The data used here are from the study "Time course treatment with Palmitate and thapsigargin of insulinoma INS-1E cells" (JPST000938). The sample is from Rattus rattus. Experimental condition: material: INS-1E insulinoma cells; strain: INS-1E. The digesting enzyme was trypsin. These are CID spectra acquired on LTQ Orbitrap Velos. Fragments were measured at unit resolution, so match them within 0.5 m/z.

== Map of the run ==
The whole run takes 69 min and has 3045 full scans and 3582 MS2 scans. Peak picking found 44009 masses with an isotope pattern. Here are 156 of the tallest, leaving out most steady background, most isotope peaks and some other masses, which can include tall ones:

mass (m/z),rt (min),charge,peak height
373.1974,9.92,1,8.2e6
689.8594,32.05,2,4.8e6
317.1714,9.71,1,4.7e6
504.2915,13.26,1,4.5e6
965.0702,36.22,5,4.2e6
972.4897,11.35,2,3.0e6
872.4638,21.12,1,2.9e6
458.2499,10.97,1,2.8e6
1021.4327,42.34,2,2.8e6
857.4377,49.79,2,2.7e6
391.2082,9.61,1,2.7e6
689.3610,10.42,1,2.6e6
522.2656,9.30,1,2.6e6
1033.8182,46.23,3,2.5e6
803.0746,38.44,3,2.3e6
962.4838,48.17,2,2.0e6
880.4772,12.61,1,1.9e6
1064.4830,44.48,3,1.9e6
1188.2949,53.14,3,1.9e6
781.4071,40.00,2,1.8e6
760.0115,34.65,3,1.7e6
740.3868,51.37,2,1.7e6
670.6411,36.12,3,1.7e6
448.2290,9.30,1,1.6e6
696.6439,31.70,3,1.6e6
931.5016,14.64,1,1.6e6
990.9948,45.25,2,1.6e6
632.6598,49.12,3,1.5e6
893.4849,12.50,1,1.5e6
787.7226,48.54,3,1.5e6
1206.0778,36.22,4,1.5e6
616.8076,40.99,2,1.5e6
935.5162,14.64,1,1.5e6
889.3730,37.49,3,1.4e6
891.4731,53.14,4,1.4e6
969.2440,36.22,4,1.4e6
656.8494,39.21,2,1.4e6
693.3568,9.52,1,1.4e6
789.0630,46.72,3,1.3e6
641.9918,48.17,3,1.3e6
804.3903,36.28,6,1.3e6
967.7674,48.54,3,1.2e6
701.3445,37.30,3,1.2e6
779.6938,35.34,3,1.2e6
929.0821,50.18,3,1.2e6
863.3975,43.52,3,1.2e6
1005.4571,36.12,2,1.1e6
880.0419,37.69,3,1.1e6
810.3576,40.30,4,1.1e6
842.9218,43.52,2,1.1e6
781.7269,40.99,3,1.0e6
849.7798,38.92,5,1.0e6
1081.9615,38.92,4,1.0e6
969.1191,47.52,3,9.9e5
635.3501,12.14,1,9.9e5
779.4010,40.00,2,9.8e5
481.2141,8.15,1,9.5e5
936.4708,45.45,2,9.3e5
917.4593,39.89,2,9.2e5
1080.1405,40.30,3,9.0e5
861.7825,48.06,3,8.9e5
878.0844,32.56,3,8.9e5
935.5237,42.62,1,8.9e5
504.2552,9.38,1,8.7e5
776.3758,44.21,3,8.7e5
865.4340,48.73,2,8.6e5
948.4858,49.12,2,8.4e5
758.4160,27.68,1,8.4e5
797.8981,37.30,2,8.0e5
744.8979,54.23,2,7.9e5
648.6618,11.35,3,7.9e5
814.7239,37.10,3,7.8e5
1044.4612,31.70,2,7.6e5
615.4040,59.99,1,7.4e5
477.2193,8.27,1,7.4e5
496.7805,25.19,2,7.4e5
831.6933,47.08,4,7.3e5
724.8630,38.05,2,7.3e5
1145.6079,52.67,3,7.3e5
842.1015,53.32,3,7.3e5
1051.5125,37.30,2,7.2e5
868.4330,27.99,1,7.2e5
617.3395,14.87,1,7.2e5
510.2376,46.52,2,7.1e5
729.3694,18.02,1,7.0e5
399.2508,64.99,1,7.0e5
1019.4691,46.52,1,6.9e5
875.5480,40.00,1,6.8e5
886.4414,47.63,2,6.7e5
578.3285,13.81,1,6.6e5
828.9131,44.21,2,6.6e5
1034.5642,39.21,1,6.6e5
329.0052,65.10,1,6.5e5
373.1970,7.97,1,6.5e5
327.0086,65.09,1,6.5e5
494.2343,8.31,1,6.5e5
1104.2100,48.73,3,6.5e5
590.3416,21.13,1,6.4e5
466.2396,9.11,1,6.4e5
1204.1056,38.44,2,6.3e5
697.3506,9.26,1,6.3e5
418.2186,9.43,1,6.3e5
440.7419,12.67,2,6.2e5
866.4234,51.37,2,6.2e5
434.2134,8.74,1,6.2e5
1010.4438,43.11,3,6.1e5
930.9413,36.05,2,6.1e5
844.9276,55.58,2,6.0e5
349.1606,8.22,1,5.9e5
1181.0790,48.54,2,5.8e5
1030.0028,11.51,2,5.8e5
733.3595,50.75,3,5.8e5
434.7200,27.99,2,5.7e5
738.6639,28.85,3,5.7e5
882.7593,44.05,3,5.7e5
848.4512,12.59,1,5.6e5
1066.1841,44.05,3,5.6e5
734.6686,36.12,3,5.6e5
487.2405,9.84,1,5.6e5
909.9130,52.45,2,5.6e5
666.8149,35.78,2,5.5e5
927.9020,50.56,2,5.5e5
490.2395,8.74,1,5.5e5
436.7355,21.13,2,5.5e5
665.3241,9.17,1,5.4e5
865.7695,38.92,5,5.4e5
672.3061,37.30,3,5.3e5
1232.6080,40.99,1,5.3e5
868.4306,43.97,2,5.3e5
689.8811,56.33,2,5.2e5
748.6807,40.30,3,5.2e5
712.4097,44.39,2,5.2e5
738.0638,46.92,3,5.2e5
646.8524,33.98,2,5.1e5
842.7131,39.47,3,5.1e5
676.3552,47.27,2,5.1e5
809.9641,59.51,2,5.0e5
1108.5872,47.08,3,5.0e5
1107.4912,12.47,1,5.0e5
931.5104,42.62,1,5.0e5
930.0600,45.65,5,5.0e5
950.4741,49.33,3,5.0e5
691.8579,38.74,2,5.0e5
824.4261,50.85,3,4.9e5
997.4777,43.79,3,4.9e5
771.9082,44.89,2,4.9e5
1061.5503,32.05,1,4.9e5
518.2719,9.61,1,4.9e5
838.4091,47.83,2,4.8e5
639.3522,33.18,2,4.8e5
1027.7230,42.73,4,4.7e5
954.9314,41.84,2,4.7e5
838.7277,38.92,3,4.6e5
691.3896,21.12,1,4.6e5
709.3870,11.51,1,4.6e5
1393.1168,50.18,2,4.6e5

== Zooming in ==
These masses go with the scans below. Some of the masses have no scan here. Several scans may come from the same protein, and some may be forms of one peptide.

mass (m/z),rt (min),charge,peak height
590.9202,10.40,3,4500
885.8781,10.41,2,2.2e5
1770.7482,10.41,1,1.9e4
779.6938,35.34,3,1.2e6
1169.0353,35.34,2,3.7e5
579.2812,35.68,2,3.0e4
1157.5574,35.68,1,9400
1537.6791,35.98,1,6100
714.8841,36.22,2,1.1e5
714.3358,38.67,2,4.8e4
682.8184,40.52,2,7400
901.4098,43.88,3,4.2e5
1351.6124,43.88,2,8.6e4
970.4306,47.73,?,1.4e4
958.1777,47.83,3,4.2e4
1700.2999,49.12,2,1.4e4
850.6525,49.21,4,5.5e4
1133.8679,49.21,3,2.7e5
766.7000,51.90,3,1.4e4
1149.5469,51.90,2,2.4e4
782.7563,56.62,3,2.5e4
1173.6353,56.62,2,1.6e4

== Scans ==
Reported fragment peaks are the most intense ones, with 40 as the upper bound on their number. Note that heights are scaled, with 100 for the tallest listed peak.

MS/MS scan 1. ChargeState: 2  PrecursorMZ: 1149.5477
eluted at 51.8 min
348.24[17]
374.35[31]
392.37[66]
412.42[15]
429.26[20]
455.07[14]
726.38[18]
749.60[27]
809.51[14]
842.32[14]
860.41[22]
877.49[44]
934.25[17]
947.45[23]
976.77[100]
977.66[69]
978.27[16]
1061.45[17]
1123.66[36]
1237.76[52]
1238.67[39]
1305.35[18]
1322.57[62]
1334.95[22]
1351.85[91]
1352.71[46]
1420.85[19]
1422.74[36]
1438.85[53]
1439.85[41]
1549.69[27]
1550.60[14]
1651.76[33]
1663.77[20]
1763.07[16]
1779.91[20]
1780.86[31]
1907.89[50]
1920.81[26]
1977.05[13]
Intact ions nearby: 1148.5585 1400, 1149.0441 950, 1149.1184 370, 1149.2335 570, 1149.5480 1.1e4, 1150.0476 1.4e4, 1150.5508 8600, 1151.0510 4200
Matched peaks: 392.37 b1 | 749.60 b4 | 842.32 y7-H2O | 860.41 y7 | 877.49 b5 | 947.45 y8 | 976.77 b6 | 977.66 b6 iso1 | 1061.45 y9 | 1123.66 b7 | 1237.76 b8 | 1238.67 b8 iso1 | 1322.57 y11 | 1351.85 b9 | 1352.71 b9 iso1 | 1420.85 b10-H2O | 1438.85 b10 | 1439.85 b10 iso1 | 1549.69 y13 | 1550.60 y13 iso1 | 1763.07 b13-NH3 | 1779.91 b13
Likeliest peptide: (itraq8)-SPFLQVFNNSPDESSYY (confidence 0.99)

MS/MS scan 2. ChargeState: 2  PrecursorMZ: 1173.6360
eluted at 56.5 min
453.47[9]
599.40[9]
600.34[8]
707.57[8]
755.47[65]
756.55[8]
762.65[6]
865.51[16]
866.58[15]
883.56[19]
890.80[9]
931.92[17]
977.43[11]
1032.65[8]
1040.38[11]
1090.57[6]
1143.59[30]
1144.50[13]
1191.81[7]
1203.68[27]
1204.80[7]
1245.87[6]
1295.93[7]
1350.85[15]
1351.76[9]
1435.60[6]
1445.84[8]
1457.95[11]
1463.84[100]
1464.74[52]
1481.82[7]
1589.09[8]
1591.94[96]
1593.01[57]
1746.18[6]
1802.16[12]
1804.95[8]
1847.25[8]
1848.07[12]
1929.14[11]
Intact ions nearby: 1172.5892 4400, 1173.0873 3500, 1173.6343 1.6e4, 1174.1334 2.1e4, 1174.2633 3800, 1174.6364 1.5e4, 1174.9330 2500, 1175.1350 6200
Matched peaks: 755.47 y6 | 756.55 y6 iso1 | 762.65 b4 | 865.51 y7-H2O | 883.56 y7 | 890.80 b5 | 977.43 b6 | 1090.57 b7 | 1143.59 y9 | 1144.50 y9 iso1 | 1203.68 b8 | 1204.80 b8 iso1 | 1350.85 b9 | 1351.76 b9 iso1 | 1445.84 b10-H2O | 1463.84 b10 | 1464.74 b10 iso1 | 1591.94 b11 | 1593.01 b11 iso1 | 1802.16 b13
Likeliest peptide: (itraq8)-QDLTQSLIM(ox)IQPILYSY (confidence 0.99)

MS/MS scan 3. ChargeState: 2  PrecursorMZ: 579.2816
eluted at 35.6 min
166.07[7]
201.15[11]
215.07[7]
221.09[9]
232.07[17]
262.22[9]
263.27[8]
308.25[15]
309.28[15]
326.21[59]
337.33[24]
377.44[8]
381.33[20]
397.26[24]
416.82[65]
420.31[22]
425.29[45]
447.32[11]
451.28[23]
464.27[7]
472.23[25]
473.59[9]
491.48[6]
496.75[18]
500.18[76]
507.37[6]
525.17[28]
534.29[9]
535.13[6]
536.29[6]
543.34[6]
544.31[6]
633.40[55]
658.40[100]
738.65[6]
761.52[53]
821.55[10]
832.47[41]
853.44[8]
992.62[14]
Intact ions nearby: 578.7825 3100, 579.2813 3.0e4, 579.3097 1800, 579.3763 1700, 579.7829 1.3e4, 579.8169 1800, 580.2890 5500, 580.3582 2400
Matched peaks: 166.07 y1 | 308.25 y2-H2O | 326.21 y2 | 397.26 y3 | 420.31 b1 | 507.37 y4-H2O | 525.17 y4 | 534.29 b3 | 633.40 b4 | 761.52 b5 | 832.47 b6 | 992.62 b7
Likeliest peptide: (itraq8)-DGGVQAC(cam)F (confidence 0.99)

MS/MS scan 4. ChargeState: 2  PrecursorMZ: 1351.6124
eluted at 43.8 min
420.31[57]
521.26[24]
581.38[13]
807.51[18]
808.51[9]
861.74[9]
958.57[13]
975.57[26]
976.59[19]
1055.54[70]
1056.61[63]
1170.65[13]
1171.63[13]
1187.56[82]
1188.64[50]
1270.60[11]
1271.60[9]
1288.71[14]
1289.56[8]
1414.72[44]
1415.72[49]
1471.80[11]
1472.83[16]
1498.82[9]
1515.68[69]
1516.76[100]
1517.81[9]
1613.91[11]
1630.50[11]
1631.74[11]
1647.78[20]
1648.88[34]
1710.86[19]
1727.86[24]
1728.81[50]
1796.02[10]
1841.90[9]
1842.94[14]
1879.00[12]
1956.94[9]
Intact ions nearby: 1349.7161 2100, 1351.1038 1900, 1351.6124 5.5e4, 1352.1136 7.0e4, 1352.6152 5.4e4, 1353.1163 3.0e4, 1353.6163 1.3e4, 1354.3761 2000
Matched peaks: 420.31 b1 | 521.26 b2 | 581.38 y4 | 807.51 y6 | 808.51 y6 iso1 | 958.57 b6-NH3 | 975.57 b6 | 976.59 b6 iso1 | 1055.54 y8 | 1170.65 b8-NH3 or y9 | 1187.56 b8 | 1188.64 b8 iso1 | 1270.60 b9-H2O | 1288.71 b9 | 1289.56 b9 iso1 | 1414.72 y11 | 1498.82 y12-NH3 | 1515.68 y12 | 1647.78 b12 | 1710.86 y14-NH3 | 1727.86 y14 | 1841.90 y15 | 1879.00 b14-NH3
Likeliest peptide: (itraq8)-DTPENNPDTPFDFTPENYER (confidence 0.99)

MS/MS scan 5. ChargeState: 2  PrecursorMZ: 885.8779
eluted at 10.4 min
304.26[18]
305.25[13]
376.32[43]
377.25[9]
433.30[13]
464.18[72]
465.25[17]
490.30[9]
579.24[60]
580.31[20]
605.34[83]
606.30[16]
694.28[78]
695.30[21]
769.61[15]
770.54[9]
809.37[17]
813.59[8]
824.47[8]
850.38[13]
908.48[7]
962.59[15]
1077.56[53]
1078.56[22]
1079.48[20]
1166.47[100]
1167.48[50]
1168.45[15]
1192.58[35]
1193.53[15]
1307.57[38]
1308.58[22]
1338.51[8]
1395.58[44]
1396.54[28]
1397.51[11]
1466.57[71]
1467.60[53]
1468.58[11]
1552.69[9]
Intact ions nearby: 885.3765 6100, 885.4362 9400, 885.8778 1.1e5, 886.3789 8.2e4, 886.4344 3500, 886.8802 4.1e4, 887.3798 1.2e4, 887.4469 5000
Matched peaks: 304.26 y2 | 376.32 b1 | 377.25 b1 iso1 | 433.30 b2 | 464.18 y3 | 465.25 y3 iso1 | 490.30 b3 | 579.24 y4 | 580.31 y4 iso1 | 605.34 b4 | 606.30 b4 iso1 | 694.28 y5 | 695.30 y5 iso1 | 809.37 y6 | 908.48 y7 | 962.59 b8 | 1077.56 b9 | 1078.56 b9 iso1 | 1079.48 y9 | 1166.47 y10 | 1167.48 y10 iso1 | 1192.58 b10 | 1193.53 b10 iso1 | 1307.57 b11 | 1308.58 b11 iso1 | 1338.51 y12 | 1395.58 y13 | 1396.54 y13 iso1
Likeliest peptide: (itraq8)-AGGDSGNVDDDC(cam)ER (confidence 0.99)

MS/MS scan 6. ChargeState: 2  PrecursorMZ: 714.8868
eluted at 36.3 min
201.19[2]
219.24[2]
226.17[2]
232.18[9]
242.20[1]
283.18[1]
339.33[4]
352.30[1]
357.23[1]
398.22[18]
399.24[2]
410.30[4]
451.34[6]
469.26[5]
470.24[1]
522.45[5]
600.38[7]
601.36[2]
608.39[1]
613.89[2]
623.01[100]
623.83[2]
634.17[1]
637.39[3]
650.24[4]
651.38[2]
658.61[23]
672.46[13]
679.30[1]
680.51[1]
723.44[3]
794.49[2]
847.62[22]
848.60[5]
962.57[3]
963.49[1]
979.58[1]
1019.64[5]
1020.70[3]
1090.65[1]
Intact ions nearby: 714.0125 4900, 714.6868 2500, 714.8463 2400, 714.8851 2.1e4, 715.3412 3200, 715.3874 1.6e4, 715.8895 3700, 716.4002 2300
Matched peaks: 339.33 b4 | 410.30 b5 | 451.34 y1 | 522.45 y2 | 623.01 y10^2+ | 637.39 y3 | 658.61 y11^2+ | 847.62 y5 | 848.60 y5 iso1 | 962.57 y6 | 963.49 y6 iso1 | 1019.64 y7 | 1020.70 y7 iso1
Likeliest peptide: (ac)-AAPGAGDPLDAK(itraq8) (confidence 0.99)

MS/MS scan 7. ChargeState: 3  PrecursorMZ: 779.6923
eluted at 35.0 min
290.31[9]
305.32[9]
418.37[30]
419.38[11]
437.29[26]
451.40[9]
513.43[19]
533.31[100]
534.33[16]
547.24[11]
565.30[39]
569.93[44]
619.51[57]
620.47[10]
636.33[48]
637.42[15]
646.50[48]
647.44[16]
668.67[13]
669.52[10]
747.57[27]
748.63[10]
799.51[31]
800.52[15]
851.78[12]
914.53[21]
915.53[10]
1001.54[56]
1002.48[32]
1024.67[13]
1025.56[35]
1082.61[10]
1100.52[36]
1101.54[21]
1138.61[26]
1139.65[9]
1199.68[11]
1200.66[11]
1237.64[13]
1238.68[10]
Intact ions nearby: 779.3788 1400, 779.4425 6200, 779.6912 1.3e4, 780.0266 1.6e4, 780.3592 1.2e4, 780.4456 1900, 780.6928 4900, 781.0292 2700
Matched peaks: 290.31 y2 | 437.29 y3 | 513.43 b6^2+ | 547.24 y4-H2O | 565.30 y4 | 569.93 b7^2+ | 619.51 b8^2+ | 636.33 y5 | 637.42 y5 iso1 | 799.51 y6 | 800.52 y6 iso1 | 851.78 b12^2+ | 914.53 y7 | 915.53 y7 iso1 | 1001.54 y8 | 1002.48 y8 iso1 | 1024.67 b15^2+ | 1025.56 b6 | 1100.52 y9 | 1101.54 y9 iso1 | 1138.61 b7 | 1139.65 b7 iso1 | 1199.68 y10 | 1237.64 b8 | 1238.68 b8 iso1
Likeliest peptide: (itraq8)-TDM(ox)DNQIVVSDYAQM(ox)DR (confidence 0.99)

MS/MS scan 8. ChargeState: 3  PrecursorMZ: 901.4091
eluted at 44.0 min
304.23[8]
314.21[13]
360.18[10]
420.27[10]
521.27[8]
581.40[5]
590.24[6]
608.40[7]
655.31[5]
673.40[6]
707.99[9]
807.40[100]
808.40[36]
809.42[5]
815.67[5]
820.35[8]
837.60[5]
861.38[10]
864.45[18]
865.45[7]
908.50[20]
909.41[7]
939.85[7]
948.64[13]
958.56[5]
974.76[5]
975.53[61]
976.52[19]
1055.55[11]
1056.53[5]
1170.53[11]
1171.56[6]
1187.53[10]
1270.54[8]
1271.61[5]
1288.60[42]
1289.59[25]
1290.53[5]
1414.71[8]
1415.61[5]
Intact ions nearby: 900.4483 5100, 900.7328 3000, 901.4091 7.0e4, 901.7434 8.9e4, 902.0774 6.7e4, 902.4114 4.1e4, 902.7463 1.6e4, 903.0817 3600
Same neutral mass as scan 4, at another charge and at about the same time. Recurring here: scan 4's b2, b6, b8, b9, y4, y6, y8 and y11.
Matched peaks: 304.23 y2 | 420.27 b1 | 521.27 b2 | 581.40 y4 | 707.99 y11^2+ | 807.40 y6 | 808.40 y6 iso1 | 861.38 b5 | 864.45 y14^2+ | 908.50 y7 | 909.41 y7 iso1 | 948.64 b14^2+ | 958.56 b6-NH3 | 975.53 b6 | 976.52 b6 iso1 | 1055.55 y8 | 1056.53 y8 iso1 | 1170.53 y9 | 1171.56 y9 iso1 | 1187.53 b8 | 1270.54 b9-H2O | 1288.60 b9 | 1289.59 b9 iso1 | 1414.71 y11 | 1415.61 y11 iso1
Likeliest peptide: (itraq8)-DTPENNPDTPFDFTPENYER (confidence 0.99)

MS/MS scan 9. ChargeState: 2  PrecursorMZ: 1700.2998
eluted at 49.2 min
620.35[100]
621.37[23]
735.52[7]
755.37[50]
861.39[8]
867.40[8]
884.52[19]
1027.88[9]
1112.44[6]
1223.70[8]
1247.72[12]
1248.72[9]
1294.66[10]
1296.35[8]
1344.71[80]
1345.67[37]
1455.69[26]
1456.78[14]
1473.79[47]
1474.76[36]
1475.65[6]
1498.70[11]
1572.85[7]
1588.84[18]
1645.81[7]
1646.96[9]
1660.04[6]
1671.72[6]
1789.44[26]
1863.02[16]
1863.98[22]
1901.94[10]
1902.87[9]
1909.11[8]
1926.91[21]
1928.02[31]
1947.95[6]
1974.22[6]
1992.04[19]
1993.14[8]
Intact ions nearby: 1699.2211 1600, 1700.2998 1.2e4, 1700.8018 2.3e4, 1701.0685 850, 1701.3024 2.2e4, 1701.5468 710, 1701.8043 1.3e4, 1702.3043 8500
Matched peaks: 620.35 y6 | 621.37 y6 iso1 | 735.52 y7 | 755.37 b4 | 867.40 b5-NH3 | 884.52 b5 | 1223.70 b8 | 1247.72 y11 | 1248.72 y11 iso1 | 1294.66 b9 | 1344.71 y12 | 1345.67 y12 iso1 | 1455.69 y13-H2O | 1456.78 y13-H2O iso1 | 1473.79 y13 | 1474.76 y13 iso1 | 1498.70 b11 | 1588.84 y14 | 1671.72 y15-H2O | 1901.94 y17 | 1902.87 y17 iso1 | 1909.11 b15-H2O | 1926.91 b15
Likeliest peptide: (itraq8)-TFSDEPLEAGM(ox)IVTDEPGYYEDGAFGIR (confidence 0.90)

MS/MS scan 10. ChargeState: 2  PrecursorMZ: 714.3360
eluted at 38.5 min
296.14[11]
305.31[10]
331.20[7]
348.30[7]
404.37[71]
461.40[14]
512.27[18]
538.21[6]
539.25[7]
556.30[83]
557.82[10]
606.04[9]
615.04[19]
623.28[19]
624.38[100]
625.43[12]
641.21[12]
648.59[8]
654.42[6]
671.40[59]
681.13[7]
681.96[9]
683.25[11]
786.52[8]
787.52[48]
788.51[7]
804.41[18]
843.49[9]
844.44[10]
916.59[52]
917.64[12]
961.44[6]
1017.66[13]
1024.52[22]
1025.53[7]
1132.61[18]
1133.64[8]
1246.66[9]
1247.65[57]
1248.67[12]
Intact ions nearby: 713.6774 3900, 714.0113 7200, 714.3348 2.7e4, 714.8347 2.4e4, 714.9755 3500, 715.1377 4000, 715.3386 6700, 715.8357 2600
Matched peaks: 296.14 y2 | 404.37 b1 | 461.40 b2 | 512.27 y4 | 623.28 y5-H2O | 624.38 b3 | 625.43 b3 iso1 | 641.21 y5 | 786.52 y6-H2O | 787.52 b4 | 788.51 b4 iso1 | 804.41 y6 | 916.59 b5 | 917.64 b5 iso1 | 1017.66 b6 | 1024.52 y8 | 1025.53 y8 iso1 | 1132.61 b7 | 1133.64 b7 iso1 | 1246.66 b8
Likeliest peptide: (itraq8)-VGYYETDNY (confidence 0.99)

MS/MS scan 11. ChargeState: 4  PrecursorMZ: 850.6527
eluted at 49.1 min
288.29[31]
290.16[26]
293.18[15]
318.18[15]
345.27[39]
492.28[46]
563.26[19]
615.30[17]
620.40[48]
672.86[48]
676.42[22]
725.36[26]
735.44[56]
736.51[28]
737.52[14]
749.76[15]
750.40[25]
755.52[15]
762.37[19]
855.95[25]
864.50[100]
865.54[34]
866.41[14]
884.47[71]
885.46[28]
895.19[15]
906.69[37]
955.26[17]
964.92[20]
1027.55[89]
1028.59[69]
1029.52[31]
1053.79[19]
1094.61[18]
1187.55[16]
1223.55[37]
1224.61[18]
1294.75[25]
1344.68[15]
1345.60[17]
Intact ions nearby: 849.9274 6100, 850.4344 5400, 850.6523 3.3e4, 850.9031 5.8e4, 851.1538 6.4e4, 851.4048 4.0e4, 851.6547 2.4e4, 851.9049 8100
Same neutral mass as scan 9, in a different charge state and at about the same time. The peaks in common include scan 9's b4, b5, b8, b9, y6, y7 and y12.
Matched peaks: 288.29 y2 | 345.27 y3 | 492.28 y4 | 563.26 y5 | 620.40 y6 | 672.86 y12^2+ | 676.42 b10^2+ | 735.44 y7 | 736.51 y7 iso1 | 755.52 b4 | 855.95 b13^2+ | 864.50 y8 | 865.54 y8 iso1 | 884.47 b5 | 885.46 b5 iso1 | 895.19 y16^2+ | 906.69 b14^2+ | 955.26 b15-H2O^2+ | 1027.55 y9 | 1053.79 y19^2+ | 1094.61 b7 | 1187.55 b19^2+ | 1223.55 b8 | 1224.61 b8 iso1 | 1294.75 b9 | 1344.68 y12
Likeliest peptide: (itraq8)-TFSDEPLEAGM(ox)IVTDEPGYYEDGAFGIR (confidence 0.99)

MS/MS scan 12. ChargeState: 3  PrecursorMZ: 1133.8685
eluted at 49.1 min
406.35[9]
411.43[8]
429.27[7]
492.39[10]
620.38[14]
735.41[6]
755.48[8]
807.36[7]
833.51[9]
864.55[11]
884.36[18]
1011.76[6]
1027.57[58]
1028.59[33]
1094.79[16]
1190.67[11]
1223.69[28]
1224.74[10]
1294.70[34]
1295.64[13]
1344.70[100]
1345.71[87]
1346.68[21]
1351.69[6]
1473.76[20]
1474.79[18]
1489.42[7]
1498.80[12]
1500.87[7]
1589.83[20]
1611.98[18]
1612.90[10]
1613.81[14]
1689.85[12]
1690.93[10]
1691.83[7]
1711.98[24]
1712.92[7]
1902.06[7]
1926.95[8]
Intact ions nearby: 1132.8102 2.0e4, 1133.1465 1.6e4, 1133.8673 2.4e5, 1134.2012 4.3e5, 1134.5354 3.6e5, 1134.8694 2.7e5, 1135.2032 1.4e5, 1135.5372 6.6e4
The same neutral mass as scan 9, at another charge and at about the same time. The peaks in common include that scan's b9, b11, b15, y6, y7, y12, y13 and y17.
Matched peaks: 406.35 b1 | 492.39 y4 | 620.38 y6 | 735.41 y7 | 755.48 b4 | 864.55 y8 | 1027.57 y9 | 1094.79 b7 | 1190.67 y10 | 1223.69 b8 | 1224.74 b8 iso1 | 1294.70 b9 | 1295.64 b9 iso1 | 1344.70 y12 | 1345.71 y12 iso1 | 1351.69 b10 | 1473.76 y13 | 1474.79 y13 iso1 | 1498.80 b11 | 1611.98 b12 | 1612.90 b12 iso1 | 1689.85 y15 | 1690.93 y15 iso1 | 1902.06 y17 | 1926.95 b15
Likeliest peptide: (itraq8)-TFSDEPLEAGM(ox)IVTDEPGYYEDGAFGIR (confidence 0.99)

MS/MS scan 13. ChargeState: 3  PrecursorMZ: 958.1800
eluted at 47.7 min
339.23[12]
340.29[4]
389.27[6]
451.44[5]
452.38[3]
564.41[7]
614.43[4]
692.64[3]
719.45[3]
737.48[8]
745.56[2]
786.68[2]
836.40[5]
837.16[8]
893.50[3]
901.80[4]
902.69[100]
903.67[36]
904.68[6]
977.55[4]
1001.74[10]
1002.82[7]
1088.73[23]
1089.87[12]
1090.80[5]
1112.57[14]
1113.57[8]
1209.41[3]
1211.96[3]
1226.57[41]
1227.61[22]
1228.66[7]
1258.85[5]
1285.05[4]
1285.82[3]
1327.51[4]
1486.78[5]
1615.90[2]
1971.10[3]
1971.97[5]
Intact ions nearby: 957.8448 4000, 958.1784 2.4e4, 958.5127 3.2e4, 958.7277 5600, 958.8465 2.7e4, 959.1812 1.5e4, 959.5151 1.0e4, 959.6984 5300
Matched peaks: 451.44 y1 | 564.41 y2 | 692.64 y3 | 719.45 b4-H2O | 737.48 b4 | 836.40 b12^2+ | 902.69 y5 | 903.67 y5 iso1 | 1001.74 y6 | 1002.82 y6 iso1 | 1088.73 y7 | 1089.87 y7 iso1 | 1112.57 b7 | 1113.57 b7 iso1 | 1226.57 b8 | 1227.61 b8 iso1 | 1258.85 y9 | 1486.78 b10 | 1971.10 b15 | 1971.97 b15 iso1
Likeliest peptide: (itraq8)-EESSPDYNPYQGISVPLQLK(itraq8) (confidence 0.99)

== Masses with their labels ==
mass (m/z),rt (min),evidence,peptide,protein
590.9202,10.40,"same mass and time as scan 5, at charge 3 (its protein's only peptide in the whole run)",(itraq8)-AGGDSGNVDDDC(cam)ER,Usp47 (rests on one peptide)
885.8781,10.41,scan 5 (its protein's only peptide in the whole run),(itraq8)-AGGDSGNVDDDC(cam)ER,Usp47 (rests on one peptide)
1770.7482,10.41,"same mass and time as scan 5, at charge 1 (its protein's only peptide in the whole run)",(itraq8)-AGGDSGNVDDDC(cam)ER,Usp47 (rests on one peptide)
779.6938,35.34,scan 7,(itraq8)-TDM(ox)DNQIVVSDYAQM(ox)DR,Cct4
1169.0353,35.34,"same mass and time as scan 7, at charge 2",(itraq8)-TDM(ox)DNQIVVSDYAQM(ox)DR,Cct4
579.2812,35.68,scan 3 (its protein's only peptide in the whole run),(itraq8)-DGGVQAC(cam)F,Gnai3 (rests on one peptide)
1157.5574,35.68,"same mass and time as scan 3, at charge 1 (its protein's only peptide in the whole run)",(itraq8)-DGGVQAC(cam)F,Gnai3 (rests on one peptide)
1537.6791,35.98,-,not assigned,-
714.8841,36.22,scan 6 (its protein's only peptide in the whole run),(ac)-AAPGAGDPLDAK(itraq8),Coa3 (rests on one peptide)
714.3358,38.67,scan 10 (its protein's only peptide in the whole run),(itraq8)-VGYYETDNY,Faah (rests on one peptide)
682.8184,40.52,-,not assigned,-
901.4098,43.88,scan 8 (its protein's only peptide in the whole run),(itraq8)-DTPENNPDTPFDFTPENYER,Ndufv2 (rests on one peptide)
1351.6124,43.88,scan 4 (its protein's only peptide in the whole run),(itraq8)-DTPENNPDTPFDFTPENYER,Ndufv2 (rests on one peptide)
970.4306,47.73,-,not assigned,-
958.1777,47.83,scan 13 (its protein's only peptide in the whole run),(itraq8)-EESSPDYNPYQGISVPLQLK(itraq8),Scg2 (rests on one peptide)
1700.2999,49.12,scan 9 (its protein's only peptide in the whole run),(itraq8)-TFSDEPLEAGM(ox)IVTDEPGYYEDGAFGIR,Xpnpep1 (rests on one peptide)
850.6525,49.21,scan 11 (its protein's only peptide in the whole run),(itraq8)-TFSDEPLEAGM(ox)IVTDEPGYYEDGAFGIR,Xpnpep1 (rests on one peptide)
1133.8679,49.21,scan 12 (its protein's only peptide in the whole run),(itraq8)-TFSDEPLEAGM(ox)IVTDEPGYYEDGAFGIR,Xpnpep1 (rests on one peptide)
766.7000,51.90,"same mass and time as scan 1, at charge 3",(itraq8)-SPFLQVFNNSPDESSYY,Sec23b
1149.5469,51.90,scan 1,(itraq8)-SPFLQVFNNSPDESSYY,Sec23b
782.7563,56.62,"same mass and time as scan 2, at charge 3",(itraq8)-QDLTQSLIM(ox)IQPILYSY,Sec23b
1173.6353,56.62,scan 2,(itraq8)-QDLTQSLIM(ox)IQPILYSY,Sec23b

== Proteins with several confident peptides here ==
- Scans 1 and 2: 2 peptides of Protein transport protein SEC23 (Sec23b, A0A8I5ZKS5, Rattus norvegicus). These scans cover residues 589-605 and 612-628 of its 767 residues.